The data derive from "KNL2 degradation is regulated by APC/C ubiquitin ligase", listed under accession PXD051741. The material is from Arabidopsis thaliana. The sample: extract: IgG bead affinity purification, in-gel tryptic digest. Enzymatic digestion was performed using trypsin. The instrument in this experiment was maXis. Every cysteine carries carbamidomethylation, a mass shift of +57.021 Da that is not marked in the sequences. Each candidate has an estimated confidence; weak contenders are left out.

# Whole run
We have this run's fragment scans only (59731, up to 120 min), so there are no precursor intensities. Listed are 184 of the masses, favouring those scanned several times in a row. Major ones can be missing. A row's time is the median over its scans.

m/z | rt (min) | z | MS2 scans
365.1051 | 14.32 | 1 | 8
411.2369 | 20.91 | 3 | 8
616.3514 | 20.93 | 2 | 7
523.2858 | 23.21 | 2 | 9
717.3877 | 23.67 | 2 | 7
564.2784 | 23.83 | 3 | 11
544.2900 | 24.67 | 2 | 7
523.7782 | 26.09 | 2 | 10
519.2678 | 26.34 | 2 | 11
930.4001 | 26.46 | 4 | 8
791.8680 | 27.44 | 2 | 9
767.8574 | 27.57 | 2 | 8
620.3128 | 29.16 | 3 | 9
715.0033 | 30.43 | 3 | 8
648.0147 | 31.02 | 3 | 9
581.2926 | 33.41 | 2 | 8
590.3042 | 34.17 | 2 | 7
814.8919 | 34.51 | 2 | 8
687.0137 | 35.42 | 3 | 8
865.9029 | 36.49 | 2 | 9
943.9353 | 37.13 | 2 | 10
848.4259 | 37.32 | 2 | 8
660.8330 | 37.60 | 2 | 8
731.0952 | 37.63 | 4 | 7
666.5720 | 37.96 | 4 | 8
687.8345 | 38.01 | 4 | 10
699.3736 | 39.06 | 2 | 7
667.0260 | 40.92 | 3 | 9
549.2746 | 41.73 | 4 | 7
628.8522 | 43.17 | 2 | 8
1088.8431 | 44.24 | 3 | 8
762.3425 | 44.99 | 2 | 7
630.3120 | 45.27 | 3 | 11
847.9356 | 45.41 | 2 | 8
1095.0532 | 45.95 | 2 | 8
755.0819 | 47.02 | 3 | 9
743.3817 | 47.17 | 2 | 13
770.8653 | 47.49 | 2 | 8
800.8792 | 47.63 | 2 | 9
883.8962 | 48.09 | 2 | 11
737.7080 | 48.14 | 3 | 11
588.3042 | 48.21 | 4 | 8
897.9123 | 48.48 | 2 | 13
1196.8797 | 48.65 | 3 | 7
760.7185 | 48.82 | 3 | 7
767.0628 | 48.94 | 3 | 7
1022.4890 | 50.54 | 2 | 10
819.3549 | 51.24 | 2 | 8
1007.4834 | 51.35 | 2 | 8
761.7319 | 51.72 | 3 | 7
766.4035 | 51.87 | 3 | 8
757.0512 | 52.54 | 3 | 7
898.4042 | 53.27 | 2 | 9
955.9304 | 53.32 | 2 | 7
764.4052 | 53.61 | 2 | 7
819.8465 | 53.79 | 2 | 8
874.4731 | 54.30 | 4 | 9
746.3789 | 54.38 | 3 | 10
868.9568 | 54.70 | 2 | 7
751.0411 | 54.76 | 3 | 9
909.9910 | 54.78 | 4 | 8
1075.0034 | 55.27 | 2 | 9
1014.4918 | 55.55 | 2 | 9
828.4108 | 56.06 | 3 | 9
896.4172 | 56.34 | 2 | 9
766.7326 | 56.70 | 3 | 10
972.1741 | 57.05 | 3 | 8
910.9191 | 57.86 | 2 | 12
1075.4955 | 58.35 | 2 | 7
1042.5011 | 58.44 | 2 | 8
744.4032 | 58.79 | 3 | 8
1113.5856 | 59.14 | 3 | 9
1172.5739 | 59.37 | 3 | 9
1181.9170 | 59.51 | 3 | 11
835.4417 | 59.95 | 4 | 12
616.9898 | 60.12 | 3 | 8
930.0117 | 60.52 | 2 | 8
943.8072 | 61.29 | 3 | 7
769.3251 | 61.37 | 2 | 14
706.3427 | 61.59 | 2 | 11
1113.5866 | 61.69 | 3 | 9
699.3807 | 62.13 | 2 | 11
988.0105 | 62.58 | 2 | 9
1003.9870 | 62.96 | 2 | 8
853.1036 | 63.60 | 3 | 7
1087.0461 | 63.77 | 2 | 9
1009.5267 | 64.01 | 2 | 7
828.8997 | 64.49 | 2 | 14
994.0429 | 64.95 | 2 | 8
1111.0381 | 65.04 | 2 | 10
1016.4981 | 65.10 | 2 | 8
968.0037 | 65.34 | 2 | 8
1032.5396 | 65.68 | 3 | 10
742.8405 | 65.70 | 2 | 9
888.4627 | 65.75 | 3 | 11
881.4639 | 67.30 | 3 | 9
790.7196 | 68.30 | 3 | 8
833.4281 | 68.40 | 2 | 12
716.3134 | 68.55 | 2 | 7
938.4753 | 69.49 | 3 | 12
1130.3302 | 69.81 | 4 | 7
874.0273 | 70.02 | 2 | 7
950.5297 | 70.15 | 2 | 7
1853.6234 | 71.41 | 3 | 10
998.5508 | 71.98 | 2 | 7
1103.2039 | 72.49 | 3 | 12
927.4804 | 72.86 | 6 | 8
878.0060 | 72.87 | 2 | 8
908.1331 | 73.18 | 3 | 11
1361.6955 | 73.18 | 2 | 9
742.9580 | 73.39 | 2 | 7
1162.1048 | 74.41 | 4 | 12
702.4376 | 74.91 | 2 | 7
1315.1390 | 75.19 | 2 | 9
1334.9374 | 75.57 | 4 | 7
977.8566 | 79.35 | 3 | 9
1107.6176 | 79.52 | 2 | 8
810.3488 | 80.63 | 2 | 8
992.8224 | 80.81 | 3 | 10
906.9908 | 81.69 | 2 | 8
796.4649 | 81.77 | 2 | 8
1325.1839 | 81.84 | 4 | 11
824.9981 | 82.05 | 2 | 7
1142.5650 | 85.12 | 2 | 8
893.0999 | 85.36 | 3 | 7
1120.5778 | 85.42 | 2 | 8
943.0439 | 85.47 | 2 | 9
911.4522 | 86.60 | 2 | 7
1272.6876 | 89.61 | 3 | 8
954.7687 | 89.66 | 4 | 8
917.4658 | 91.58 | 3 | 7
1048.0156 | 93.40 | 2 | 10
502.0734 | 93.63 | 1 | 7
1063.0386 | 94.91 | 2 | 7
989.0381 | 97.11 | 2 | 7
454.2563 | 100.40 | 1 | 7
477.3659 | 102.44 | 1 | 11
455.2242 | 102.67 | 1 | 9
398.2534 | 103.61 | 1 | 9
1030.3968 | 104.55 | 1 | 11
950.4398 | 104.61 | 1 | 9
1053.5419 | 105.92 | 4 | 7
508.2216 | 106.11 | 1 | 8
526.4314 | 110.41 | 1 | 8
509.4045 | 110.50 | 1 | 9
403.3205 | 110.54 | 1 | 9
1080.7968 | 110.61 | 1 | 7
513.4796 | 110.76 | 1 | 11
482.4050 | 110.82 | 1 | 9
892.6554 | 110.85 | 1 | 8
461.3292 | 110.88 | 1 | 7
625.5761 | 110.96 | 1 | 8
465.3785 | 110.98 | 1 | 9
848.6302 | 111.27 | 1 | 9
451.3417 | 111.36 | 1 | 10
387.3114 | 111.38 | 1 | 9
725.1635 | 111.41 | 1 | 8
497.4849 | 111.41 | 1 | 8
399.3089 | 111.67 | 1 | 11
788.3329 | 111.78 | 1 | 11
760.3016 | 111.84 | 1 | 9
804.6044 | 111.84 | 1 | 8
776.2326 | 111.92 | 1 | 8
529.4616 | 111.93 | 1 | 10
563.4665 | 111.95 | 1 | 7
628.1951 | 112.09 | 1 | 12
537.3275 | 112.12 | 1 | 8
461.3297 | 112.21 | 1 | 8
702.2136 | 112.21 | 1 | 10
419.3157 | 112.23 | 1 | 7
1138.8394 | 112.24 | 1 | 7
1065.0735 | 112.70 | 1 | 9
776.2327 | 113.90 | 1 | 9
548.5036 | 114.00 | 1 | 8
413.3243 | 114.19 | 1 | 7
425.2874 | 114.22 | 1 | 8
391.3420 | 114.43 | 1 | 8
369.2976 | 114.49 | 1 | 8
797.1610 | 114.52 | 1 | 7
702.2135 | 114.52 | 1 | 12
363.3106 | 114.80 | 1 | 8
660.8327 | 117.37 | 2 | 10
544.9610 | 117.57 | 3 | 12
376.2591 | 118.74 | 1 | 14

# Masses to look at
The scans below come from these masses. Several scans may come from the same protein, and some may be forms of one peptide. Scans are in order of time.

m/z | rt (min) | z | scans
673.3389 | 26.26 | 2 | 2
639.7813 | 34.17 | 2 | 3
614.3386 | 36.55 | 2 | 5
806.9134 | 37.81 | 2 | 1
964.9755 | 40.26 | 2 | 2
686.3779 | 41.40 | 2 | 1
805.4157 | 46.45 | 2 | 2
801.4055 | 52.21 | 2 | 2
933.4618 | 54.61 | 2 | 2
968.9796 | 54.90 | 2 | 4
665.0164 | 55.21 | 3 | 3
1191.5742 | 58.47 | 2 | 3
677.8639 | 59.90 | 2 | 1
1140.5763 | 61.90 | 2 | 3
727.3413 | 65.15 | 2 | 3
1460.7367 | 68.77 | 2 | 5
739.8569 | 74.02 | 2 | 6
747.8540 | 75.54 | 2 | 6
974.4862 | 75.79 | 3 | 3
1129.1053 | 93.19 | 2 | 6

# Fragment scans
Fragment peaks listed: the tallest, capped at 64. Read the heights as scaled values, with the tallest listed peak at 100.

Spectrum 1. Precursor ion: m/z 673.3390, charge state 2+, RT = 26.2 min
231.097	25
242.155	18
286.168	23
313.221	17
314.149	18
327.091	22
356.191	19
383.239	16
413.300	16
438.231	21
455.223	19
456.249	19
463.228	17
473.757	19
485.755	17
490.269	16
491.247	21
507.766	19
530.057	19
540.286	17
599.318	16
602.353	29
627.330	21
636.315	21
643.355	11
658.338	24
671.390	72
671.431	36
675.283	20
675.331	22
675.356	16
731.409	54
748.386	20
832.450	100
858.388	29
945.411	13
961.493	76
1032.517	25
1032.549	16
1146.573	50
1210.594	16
Rank 1: AQNAETESNLLR
Confidence: 0.99
Ion assignments:
y5	602.353
y6	731.409
y7	832.450
y8	961.493
y9	1032.517
y10	1146.573
b3	314.149
y9-H2O 2+	507.766

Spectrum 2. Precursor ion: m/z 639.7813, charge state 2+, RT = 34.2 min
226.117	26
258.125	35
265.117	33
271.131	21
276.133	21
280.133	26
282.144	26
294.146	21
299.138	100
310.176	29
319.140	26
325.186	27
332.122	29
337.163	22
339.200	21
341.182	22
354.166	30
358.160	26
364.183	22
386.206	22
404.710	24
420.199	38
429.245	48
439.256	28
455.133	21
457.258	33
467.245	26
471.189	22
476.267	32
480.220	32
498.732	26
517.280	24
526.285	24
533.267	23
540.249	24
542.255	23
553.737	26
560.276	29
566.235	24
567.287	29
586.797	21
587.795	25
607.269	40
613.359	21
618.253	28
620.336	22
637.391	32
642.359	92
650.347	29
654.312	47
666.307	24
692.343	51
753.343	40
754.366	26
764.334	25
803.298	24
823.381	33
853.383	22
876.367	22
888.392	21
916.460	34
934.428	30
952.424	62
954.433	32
Rank 1: YYEMTDESLK
Confidence: 0.85
Ion assignments:
y4	476.267
y6	692.343
y7	823.381
y8	952.424
a2	299.138

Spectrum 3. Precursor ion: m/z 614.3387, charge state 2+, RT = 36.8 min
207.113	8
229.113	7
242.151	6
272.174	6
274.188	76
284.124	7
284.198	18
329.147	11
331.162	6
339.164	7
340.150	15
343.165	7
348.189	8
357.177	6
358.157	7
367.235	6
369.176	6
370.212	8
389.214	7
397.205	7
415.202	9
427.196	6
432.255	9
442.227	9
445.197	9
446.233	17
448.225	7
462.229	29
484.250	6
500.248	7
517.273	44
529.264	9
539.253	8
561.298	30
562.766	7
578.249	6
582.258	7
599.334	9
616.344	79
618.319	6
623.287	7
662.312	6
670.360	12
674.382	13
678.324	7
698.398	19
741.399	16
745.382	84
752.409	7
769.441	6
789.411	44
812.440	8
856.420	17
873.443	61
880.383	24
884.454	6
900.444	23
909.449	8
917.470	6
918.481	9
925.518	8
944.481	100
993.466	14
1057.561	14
Rank 1: GIIAQEVAGDVR
Confidence: 0.99
Ion assignments:
y2	274.188
y3	389.214
y4	446.233
y5	517.273
y6	616.344
y7	745.382
y8	873.443
y9	944.481
y10	1057.561
b3	284.198
y5-NH3	500.248
y8-NH3	856.420
int(AQE)	329.147
int(QEV-H2O)	339.164
int(QEV)	357.177
int(IAQE)	442.227

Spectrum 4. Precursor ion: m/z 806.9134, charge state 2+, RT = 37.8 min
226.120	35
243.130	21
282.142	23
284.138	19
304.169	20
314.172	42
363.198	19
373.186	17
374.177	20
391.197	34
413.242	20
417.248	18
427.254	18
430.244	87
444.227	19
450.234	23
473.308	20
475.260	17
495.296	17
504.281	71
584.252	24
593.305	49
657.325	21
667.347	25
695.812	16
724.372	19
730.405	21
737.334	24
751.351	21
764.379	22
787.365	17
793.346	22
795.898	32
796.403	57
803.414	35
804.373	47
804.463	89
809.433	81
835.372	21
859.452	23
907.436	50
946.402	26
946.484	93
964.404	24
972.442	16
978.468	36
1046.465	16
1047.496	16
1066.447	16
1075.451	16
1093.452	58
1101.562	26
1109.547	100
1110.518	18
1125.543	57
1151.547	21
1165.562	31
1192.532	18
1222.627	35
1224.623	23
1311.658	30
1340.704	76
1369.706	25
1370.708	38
Rank 1: DKFLYSEQELAAAK
Confidence: 0.99
Ion assignments:
y5	473.308
y7	730.405
y8	859.452
y9	946.484
y10	1109.547
y11	1222.627
y12	1369.706
b3	391.197
b4	504.281
b5	667.347
b2-H2O	226.120
b3-H2O	373.186
int(ELA)	314.172
y12 13C	1370.708

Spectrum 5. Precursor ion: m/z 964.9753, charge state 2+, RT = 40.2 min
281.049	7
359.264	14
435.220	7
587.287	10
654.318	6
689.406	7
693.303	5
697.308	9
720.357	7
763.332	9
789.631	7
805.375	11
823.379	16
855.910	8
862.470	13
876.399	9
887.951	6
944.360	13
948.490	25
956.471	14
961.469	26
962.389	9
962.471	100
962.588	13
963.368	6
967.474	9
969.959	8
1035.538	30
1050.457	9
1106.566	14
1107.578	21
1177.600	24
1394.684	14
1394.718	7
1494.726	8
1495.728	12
Rank 1: LSSFTSEAASSSDNSVLVK
Confidence: 0.90
Ion assignments:
y3	359.264
y9	948.490
y10	1035.538
y11	1106.566
y12	1177.600
y15	1494.726
b4	435.220
b8	823.379
y17-H2O 2+	855.910
b8-H2O	805.375
b9-H2O	876.399
b11-H2O	1050.457
precursor-NH3 2+	956.471
y15 13C	1495.728

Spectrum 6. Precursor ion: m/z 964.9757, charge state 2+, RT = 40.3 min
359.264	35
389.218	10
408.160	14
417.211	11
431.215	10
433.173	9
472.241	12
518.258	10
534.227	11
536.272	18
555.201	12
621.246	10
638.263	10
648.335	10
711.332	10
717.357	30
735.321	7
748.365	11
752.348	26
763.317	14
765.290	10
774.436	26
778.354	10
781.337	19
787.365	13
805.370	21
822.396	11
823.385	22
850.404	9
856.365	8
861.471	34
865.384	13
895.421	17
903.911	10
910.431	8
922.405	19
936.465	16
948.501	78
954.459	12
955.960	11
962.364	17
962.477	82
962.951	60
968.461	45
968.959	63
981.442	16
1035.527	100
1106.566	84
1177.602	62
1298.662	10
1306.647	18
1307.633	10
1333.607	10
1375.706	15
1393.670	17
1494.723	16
The same precursor as scan 5 and at about the same time. The peaks in common include that scan's b8, y3, y9, y10, y11, y12 and y15.
Rank 1: LSSFTSEAASSSDNSVLVK
Confidence: 0.99
Ion assignments:
y3	359.264
y7	774.436
y8	861.471
y9	948.501
y10	1035.527
y11	1106.566
y12	1177.602
y13	1306.647
y14	1393.670
y15	1494.723
b5	536.272
b7	752.348
b8	823.385
b10	981.442
b4-H2O	417.211
b5-H2O	518.258
b8-H2O	805.370
precursor-H2O 2+	955.960

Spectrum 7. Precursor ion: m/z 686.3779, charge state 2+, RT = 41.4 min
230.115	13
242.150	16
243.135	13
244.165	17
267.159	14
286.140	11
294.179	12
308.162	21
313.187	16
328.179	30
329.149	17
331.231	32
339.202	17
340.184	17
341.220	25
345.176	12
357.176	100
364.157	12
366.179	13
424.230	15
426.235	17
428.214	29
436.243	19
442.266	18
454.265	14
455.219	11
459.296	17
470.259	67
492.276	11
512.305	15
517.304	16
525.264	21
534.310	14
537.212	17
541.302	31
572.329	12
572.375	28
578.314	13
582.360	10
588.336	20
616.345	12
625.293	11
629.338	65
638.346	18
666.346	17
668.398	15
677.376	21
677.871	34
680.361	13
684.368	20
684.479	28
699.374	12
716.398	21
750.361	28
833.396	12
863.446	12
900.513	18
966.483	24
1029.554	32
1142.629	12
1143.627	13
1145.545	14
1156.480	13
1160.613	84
Rank 1: QTIEALQAELQK
Confidence: 0.99
Ion assignments:
y4	517.304
y5	588.336
y6	716.398
y8	900.513
y9	1029.554
y10	1142.629
b2	230.115
y6-NH3	699.374
b4-NH3	455.219
b5-H2O	525.264
b6-H2O	638.346
b9-H2O	966.483
precursor-H2O 2+	677.376
precursor-NH3 2+	677.871
y10 13C	1143.627

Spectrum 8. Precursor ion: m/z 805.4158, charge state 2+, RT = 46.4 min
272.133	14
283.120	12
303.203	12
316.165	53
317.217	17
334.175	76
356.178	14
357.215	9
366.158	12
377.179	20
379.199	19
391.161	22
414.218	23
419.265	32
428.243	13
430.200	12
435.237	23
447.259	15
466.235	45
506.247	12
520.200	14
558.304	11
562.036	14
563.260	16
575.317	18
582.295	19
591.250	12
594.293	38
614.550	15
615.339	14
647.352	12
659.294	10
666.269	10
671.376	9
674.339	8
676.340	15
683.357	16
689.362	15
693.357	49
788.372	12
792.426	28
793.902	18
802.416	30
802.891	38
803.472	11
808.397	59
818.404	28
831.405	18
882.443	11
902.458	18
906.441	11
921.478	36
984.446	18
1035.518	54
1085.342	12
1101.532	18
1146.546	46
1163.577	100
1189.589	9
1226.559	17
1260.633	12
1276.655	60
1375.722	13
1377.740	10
Rank 1: FSVLQNEVVQSTMK
Confidence: 0.99
Ion assignments:
y3	379.199
y4	466.235
y5	594.293
y6	693.357
y7	792.426
y8	921.478
y9	1035.518
y10	1163.577
y10 2+	582.295
y11	1276.655
y12	1375.722
b3	334.175
b4	447.259
b5	575.317
b6	689.362
b7	818.404
y6-NH3	676.340
y10-NH3	1146.546
b3-H2O	316.165
a4	419.265

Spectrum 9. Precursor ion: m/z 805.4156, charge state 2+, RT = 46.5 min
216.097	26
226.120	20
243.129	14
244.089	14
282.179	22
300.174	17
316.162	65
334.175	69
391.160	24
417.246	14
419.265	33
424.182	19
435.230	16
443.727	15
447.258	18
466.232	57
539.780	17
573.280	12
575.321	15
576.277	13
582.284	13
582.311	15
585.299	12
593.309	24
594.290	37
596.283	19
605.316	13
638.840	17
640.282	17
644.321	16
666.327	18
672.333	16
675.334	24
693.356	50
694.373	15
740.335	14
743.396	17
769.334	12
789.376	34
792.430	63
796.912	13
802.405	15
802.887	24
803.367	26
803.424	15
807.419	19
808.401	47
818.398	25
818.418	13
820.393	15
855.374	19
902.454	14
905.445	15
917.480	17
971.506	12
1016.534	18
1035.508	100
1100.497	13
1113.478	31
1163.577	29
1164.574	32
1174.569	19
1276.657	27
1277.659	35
Same precursor as scan 8 and at about the same time. Recurring here: scan 8's y4, y5, y6, y7, y9, y10, y10 2+ and y11.
Rank 1: FSVLQNEVVQSTMK
Confidence: 0.99
Ion assignments:
y4	466.232
y5	594.290
y6	693.356
y7	792.430
y9	1035.508
y10	1163.577
y10 2+	582.284
y11	1276.657
y11 2+	638.840
b3	334.175
b4	447.258
b5	575.321
b7	818.398
b8	917.480
b9	1016.534
y5-H2O	576.277
y10-H2O 2+	573.280
b3-H2O	316.162
b6-NH3	672.333
a4	419.265
precursor-NH3 2+	796.912
int(QS)	216.097
y10 13C	1164.574
y11 13C	1277.659

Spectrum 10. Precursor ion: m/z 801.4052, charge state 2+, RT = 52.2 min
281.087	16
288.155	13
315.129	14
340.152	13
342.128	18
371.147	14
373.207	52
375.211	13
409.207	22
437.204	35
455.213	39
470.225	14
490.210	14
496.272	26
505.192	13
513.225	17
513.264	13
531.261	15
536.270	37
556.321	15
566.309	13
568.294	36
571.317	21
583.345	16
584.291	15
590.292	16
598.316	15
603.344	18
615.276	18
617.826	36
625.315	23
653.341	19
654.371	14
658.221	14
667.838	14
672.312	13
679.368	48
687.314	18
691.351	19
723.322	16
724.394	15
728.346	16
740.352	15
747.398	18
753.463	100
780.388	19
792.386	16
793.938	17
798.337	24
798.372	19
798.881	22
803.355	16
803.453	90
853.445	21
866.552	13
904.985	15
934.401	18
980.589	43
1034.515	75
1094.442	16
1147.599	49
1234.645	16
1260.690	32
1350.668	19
Rank 1: EDPLLGDVQVYPEK
Confidence: 0.99
Ion assignments:
y3	373.207
y4	536.270
y9	1034.515
y10	1147.599
y11	1260.690
y12 2+	679.368
b3	342.128
b4	455.213
b5	568.294
b6	625.315
b7	740.352
b4-H2O	437.204
int(PLLGD)	496.272

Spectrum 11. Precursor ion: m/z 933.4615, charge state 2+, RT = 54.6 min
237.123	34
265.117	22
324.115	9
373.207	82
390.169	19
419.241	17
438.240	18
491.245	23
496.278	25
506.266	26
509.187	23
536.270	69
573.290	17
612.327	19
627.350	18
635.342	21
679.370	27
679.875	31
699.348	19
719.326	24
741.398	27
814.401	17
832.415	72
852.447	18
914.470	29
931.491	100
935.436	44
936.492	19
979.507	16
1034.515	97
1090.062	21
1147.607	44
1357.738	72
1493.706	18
Relative to scan 10, this peptide measures about 264.11 Da heavier. Shared peaks include scan 10's y3, y4, y9, y10 and y12 2+. Moved by the same mass: that scan's b4 to 719.326 (b6 here), b5 to 832.415 (b7 here).
Rank 1: TYEDPLLGDVQVYPEK
Confidence: 0.90
Ion assignments:
y3	373.207
y4	536.270
y5	635.342
y9	1034.515
y10	1147.607
y12	1357.738
y12 2+	679.370
b2	265.117
b4	509.187
b6	719.326
b7	832.415
b13	1493.706
b7-H2O	814.401
a2	237.123
int(YPE)	390.169
int(PLLGD)	496.278
y12 2+ 13C	679.875

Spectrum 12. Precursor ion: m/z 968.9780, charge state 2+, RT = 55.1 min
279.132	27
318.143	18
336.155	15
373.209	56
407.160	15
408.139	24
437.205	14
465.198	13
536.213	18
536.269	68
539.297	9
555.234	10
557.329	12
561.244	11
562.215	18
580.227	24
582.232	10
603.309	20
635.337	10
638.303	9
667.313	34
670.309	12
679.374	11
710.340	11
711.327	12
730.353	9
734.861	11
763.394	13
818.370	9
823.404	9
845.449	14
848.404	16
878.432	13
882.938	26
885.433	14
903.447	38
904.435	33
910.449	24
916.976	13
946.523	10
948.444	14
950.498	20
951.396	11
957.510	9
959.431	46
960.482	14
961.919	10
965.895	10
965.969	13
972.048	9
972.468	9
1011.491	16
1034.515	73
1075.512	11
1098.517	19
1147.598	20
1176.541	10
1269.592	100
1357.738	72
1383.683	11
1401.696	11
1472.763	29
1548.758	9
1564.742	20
Compared with scan 11, the neutral mass is about 71.03 Da heavier. Shared peaks include scan 11's y3, y4, y5, y9, y10, y12 and y12 2+. Shifted by that mass: that scan's b2 to 336.155 (b3 here), b4 to 580.227 (b5 here), b7 to 903.447 (b8 here), b13 to 1564.742 (b14 here).
Rank 1: ATYEDPLLGDVQVYPEK
Confidence: 0.99
Ion assignments:
y3	373.209
y4	536.269
y5	635.337
y6	763.394
y9	1034.515
y10	1147.598
y12	1357.738
y12 2+	679.374
y13	1472.763
y15 2+	882.938
b3	336.155
b4	465.198
b5	580.227
b8	903.447
b9	960.482
b10	1075.512
b13	1401.696
b14	1564.742
y7-NH3	845.449
b3-H2O	318.143
b5-H2O	562.215
b8-H2O	885.433
b13-H2O	1383.683
a4	437.205
int(YED)	408.139

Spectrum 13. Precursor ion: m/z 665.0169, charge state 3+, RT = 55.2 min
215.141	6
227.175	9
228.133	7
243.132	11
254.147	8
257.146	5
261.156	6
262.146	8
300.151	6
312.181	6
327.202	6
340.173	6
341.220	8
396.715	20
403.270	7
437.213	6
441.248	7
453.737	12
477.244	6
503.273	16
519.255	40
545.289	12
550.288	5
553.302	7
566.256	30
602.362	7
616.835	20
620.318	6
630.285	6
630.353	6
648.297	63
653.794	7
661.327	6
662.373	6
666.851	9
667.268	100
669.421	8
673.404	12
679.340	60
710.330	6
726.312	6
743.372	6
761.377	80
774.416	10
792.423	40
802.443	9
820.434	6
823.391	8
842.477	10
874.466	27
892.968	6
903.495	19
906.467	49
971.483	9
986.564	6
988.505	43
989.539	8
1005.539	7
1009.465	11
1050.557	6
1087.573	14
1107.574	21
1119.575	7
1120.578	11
Rank 1: HLDAELLNVNLLEEQSR
Confidence: 0.99
Ion assignments:
y4	519.255
y5	648.297
y6	761.377
y7	874.466
y8	988.505
y9	1087.573
b4	437.213
b5	566.256
b6	679.340
b6 2+	340.173
b7	792.423
b7 2+	396.715
b8	906.467
b8 2+	453.737
b9	1005.539
b9 2+	503.273
b10	1119.575
b11 2+	616.835
y5-H2O	630.285
y6-H2O	743.372
y8-NH3	971.483
b6-H2O	661.327
b7-H2O	774.416
int(EL-CO)	215.141
int(LL)	227.175
int(LN)	228.133
int(EL)	243.132
int(LNV)	327.202
int(LLN)	341.220
int(LNVN)	441.248

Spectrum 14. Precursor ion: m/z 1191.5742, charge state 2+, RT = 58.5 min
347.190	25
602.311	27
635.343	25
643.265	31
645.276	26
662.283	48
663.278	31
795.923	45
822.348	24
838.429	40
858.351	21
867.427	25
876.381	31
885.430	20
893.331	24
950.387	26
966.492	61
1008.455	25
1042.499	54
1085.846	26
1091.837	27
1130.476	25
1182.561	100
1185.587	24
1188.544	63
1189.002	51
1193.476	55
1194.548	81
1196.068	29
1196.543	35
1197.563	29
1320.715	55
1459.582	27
Rank 1: SNSEGSVSGAADGALIQGFESSLAK
Confidence: 0.60
Ion assignments:
y8	838.429
y9	966.492
y13	1320.715
b10	876.381
b7-H2O	643.265
b10-H2O	858.351
precursor-H2O 2+	1182.561

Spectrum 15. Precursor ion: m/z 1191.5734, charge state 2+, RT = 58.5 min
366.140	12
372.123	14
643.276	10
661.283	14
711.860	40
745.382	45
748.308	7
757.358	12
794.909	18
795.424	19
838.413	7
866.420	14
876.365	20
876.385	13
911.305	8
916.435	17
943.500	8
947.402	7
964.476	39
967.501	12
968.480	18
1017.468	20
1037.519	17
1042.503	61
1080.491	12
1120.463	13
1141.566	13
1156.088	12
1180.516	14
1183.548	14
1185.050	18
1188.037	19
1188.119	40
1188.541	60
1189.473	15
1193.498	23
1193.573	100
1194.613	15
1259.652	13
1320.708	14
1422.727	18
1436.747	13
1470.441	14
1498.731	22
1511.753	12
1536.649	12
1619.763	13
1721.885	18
Rank 1: SNSEGSVSGAADGALIQGFESSLAK
Confidence: 0.60
Ion assignments:
y13	1320.708
b8	748.308
b10	876.365
b11	947.402
y15-NH3 2+	745.382

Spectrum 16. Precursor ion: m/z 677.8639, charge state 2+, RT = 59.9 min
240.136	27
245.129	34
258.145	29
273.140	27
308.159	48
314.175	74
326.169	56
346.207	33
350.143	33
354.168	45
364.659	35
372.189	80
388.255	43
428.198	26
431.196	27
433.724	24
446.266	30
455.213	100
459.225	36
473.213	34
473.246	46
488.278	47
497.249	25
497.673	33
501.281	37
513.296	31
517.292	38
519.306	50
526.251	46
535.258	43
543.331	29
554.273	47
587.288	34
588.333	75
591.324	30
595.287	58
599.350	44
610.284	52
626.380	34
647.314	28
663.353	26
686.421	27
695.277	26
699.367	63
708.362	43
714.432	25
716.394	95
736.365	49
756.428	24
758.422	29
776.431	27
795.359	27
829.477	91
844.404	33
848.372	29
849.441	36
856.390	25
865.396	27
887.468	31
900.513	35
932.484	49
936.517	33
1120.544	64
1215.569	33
Against scan 7, this peptide measures about 17.03 Da lighter. Shared peaks include that scan's y4, y5, y6 and y8.
Rank 1: [-17.0265]-QTIEALQAELQK
Confidence: 0.99
Ion assignments:
y3	388.255
y4	517.292
y5	588.333
y6	716.394
y7	829.477
y8	900.513
b3	326.169
b4	455.213
b5	526.251
y2-NH3	258.145
y6-NH3	699.367
b3-H2O	308.159

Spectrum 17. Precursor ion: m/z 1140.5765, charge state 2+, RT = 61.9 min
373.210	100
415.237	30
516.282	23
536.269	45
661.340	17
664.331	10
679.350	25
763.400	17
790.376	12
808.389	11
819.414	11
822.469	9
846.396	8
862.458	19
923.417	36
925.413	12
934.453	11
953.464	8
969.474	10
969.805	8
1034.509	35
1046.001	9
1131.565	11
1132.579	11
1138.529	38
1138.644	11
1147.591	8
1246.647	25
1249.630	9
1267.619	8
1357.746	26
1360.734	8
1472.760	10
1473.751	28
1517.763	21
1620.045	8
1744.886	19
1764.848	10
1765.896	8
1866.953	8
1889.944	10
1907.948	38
Against scan 12, the neutral mass is about 343.20 Da heavier. Recurring here: scan 12's y3, y4, y6, y9, y10, y12 and y13. Moved by the same mass: that scan's b3 to 679.350 (b6 here), b4 to 808.389 (b7 here), b5 to 923.417 (b8 here), b8 to 1246.647 (b11 here), b13 to 1744.886 (b16 here).
Rank 1: VIMATYEDPLLGDVQVYPEK
Confidence: 0.99
Ion assignments:
y3	373.210
y4	536.269
y6	763.400
y7	862.458
y9	1034.509
y10	1147.591
y12	1357.746
y13	1472.760
y15	1764.848
b4	415.237
b5	516.282
b6	679.350
b7	808.389
b8	923.417
b11	1246.647
b14	1517.763
b16	1744.886
b17	1907.948
b6-H2O	661.340
b7-H2O	790.376
b17-H2O	1889.944
precursor-H2O 2+	1131.565

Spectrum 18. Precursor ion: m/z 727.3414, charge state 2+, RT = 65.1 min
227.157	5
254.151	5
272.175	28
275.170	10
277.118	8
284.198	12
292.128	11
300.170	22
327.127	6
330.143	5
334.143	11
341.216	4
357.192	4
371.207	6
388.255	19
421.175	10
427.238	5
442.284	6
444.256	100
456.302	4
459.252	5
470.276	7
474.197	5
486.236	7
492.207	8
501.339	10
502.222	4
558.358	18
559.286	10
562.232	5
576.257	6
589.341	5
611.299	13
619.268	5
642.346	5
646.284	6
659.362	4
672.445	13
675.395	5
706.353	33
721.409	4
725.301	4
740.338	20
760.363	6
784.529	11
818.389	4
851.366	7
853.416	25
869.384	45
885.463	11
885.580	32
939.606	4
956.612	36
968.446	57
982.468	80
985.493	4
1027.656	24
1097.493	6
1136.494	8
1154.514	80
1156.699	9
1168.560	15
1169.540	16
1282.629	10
Rank 1: LWGEN[+0.9840]FFDPATR
Confidence: 0.99
Ion assignments:
y4	444.256
y5	559.286
y6	706.353
y7	853.416
y8	968.446
y9	1097.493
y10	1154.514
b2	300.170
b3	357.192
b4	486.236
y10-H2O	1136.494
a2	272.175

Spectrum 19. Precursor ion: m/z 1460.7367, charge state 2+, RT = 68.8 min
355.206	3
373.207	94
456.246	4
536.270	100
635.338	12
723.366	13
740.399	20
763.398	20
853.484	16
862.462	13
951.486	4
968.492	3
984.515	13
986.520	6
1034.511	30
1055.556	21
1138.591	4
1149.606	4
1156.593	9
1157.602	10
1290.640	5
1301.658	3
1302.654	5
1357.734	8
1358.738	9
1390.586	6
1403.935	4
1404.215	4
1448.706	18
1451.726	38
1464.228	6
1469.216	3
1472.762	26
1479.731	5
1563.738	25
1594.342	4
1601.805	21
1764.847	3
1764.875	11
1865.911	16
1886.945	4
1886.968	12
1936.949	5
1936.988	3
Relative to scan 17, this peptide measures about 640.32 Da heavier. The peaks in common include that scan's y3, y4, y6, y7, y9, y12, y13 and y15. Moved by the same mass: scan 17's b4 to 1055.556 (b10 here), b5 to 1156.593 (b11 here), b7 to 1448.706 (b13 here), b8 to 1563.738 (b14 here), b11 to 1886.968 (b17 here).
Rank 1: VIENANVIMATYEDPLLGDVQVYPEK
Confidence: 0.99
Ion assignments:
y3	373.207
y4	536.270
y5	635.338
y6	763.398
y7	862.462
y9	1034.511
y12	1357.734
y13	1472.762
y14	1601.805
y15	1764.875
y16	1865.911
y17	1936.949
b4	456.246
b7	740.399
b8	853.484
b9	984.515
b10	1055.556
b11	1156.593
b13	1448.706
b14	1563.738
b17	1886.968
b7-NH3	723.366
b11-H2O	1138.591
b12-H2O	1301.658
precursor-H2O 2+	1451.726
b11 13C	1157.602
b12-H2O 13C	1302.654
y12 13C	1358.738

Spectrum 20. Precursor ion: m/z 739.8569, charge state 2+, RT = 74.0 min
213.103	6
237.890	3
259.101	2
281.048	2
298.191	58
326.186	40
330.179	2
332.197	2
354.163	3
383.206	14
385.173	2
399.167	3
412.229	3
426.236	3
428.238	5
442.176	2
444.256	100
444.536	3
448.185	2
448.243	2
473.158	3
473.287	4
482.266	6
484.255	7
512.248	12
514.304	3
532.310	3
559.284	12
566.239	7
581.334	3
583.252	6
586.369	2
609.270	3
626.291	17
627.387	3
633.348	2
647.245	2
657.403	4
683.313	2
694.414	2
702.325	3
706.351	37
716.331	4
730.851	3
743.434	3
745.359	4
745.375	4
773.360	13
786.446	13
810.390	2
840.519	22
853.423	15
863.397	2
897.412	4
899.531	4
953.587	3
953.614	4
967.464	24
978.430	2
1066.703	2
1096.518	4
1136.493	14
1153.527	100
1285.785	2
Relative to scan 18, this peptide measures about 25.03 Da heavier. The peaks in common include that scan's y4, y5, y6 and y7.
Rank 1: [+26.0157]-LWGENFFDPATR
Confidence: 0.85
Ion assignments:
y4	444.256
y5	559.284
y6	706.351
y7	853.423
y8	967.464
y9	1096.518
y10	1153.527
b2	326.186
b3	383.206
b4	512.248
b5	626.291
b6	773.360
y3-NH3	330.179
y10-NH3	1136.493
b5-NH3	609.270
a2	298.191
a4	484.255
precursor-H2O 2+	730.851
int(DPAT)	385.173
int(GENF)	448.185

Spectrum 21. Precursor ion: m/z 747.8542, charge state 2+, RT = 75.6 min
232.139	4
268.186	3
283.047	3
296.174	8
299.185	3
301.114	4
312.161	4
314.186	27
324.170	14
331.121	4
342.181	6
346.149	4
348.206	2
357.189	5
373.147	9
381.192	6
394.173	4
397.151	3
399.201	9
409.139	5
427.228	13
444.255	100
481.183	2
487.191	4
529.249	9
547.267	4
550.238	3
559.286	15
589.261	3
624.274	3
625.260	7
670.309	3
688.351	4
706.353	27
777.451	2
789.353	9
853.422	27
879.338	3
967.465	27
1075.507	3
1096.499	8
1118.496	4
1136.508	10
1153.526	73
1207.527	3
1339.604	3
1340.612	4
Against scan 20, this peptide measures about 15.99 Da heavier. The peaks in common include that scan's y4, y5, y6, y7, y8, y9 and y10. Shifted by that mass: that scan's b2 to 342.181, b3 to 399.201, b6 to 789.353.
Rank 1: [+42.0106]-LWGENFFDPATR
Confidence: 0.80
Ion assignments:
y4	444.255
y5	559.286
y6	706.353
y7	853.422
y8	967.465
y9	1096.499
y10	1153.526
y11	1339.604
y11 2+	670.309
b2	342.181
b3	399.201
b6	789.353
y4-NH3	427.228
y6-H2O	688.351
y10-NH3	1136.508
b2-H2O	324.170
b3-H2O	381.192
b5-H2O	624.274
b5-NH3	625.260
a2	314.186
int(GEN)	301.114
int(WGE)	373.147
int(WGEN)	487.191
y11 13C	1340.612

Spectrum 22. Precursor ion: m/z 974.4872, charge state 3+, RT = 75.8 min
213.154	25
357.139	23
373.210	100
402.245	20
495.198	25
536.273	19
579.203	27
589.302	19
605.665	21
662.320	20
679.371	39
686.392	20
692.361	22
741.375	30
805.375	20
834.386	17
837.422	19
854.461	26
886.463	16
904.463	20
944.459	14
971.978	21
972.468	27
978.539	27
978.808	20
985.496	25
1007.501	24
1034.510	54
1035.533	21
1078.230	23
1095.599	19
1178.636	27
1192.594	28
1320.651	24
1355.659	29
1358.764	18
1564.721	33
Rank 1: VIEN[+0.9840]ANVIMATYEDPLLGDVQVYPEK
Confidence: 0.45
Other contenders: VIENAN[+0.9840]VIMATYEDPLLGDVQVYPEK (0.40)
Ion assignments (best match):
y3	373.210
y4	536.273
y9	1034.510
y12 2+	679.371
b7	741.375
b8	854.461
b9	985.496
b12	1320.651
b14	1564.721
b8-NH3	837.422

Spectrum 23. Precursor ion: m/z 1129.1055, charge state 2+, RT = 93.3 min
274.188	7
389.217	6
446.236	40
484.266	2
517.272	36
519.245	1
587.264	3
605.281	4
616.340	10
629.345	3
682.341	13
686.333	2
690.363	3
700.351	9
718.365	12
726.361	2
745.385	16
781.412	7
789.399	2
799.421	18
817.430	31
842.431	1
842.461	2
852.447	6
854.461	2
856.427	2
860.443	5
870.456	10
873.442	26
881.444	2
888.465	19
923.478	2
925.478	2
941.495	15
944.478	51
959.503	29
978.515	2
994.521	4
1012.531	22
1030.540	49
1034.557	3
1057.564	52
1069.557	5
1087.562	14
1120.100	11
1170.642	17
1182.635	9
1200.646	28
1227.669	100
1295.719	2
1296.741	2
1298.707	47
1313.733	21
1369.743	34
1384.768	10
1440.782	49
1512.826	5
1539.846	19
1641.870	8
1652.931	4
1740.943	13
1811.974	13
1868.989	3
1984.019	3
Relative to scan 3, this peptide measures about 1029.53 Da heavier. Recurring here: scan 3's y3, y4, y5, y6, y7, y8, y9 and y10. Moved by the same mass: that scan's b3 to 1313.733 (b14 here).
Rank 1: STLTDSLVAAAGIIAQEVAGDVR
Confidence: 0.99
Ion assignments:
y2	274.188
y3	389.217
y4	446.236
y5	517.272
y6	616.340
y7	745.385
y8	873.442
y9	944.478
y10	1057.564
y11	1170.642
y12	1227.669
y13	1298.707
y14	1369.743
y15	1440.782
y16	1539.846
y17	1652.931
y20 2+	978.515
b6	605.281
b7	718.365
b8	817.430
b9	888.465
b10	959.503
b11	1030.540
b12	1087.562
b13	1200.646
b14	1313.733
b15	1384.768
b16	1512.826
b17	1641.870
b18	1740.943
b19	1811.974
b20	1868.989
b21	1984.019
b6-H2O	587.264
b7-H2O	700.351
b8-H2O	799.421
b9-H2O	870.456
b10-H2O	941.495
b11-H2O	1012.531
b12-H2O	1069.557
b13-H2O	1182.635
b14-H2O	1295.719
a7	690.363
precursor-H2O 2+	1120.100

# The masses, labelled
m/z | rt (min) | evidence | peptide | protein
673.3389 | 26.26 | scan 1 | AQNAETESNLLR | MAD1
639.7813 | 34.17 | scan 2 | YYEMTDESLK | LOS1
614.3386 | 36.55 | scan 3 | GIIAQEVAGDVR | LOS1
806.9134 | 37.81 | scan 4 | DKFLYSEQELAAAK | MAD1
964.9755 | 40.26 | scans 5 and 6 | LSSFTSEAASSSDNSVLVK | MAD1
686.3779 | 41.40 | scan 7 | QTIEALQAELQK | MAD1
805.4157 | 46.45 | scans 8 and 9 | FSVLQNEVVQSTMK | MAD1
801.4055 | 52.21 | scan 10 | EDPLLGDVQVYPEK | LOS1
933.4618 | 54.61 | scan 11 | TYEDPLLGDVQVYPEK | LOS1
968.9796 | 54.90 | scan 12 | ATYEDPLLGDVQVYPEK | LOS1
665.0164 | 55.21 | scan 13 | HLDAELLNVNLLEEQSR | MAD1
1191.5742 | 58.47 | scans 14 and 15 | SNSEGSVSGAADGALIQGFESSLAK (uncertain) | MAD1, if the peptide is right
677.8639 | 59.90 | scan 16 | [-17.0265]-QTIEALQAELQK | MAD1
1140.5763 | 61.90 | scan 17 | VIMATYEDPLLGDVQVYPEK | LOS1
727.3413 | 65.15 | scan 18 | LWGEN[+0.9840]FFDPATR | LOS1
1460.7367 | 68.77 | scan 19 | VIENANVIMATYEDPLLGDVQVYPEK | LOS1
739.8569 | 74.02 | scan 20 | [+26.0157]-LWGENFFDPATR | LOS1
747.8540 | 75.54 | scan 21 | [+42.0106]-LWGENFFDPATR (uncertain) | LOS1, if the peptide is right
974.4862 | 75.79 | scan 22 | VIEN[+0.9840]ANVIMATYEDPLLGDVQVYPEK (site uncertain) | LOS1
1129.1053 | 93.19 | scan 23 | STLTDSLVAAAGIIAQEVAGDVR | LOS1

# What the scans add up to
- Scans 1, 4, 5, 6, 7, 8, 9, 13 and 16: 6 peptides of Mitotic spindle checkpoint protein MAD1 (MAD1, Q9LTY1). These scans cover residues 107-120, 226-237, 261-279, 302-318, 366-379 and 561-572 of its 726 residues. Scans 14 and 15 may belong here too.
- Scans 2, 3, 10, 11, 12, 17, 18, 19, 20, 22 and 23: 9 peptides of Elongation factor 2 (LOS1, Q9ASR1). These scans cover residues 33-55, 78-87, 181-206 and 244-255 of its 843 residues. Scan 21 may belong here too.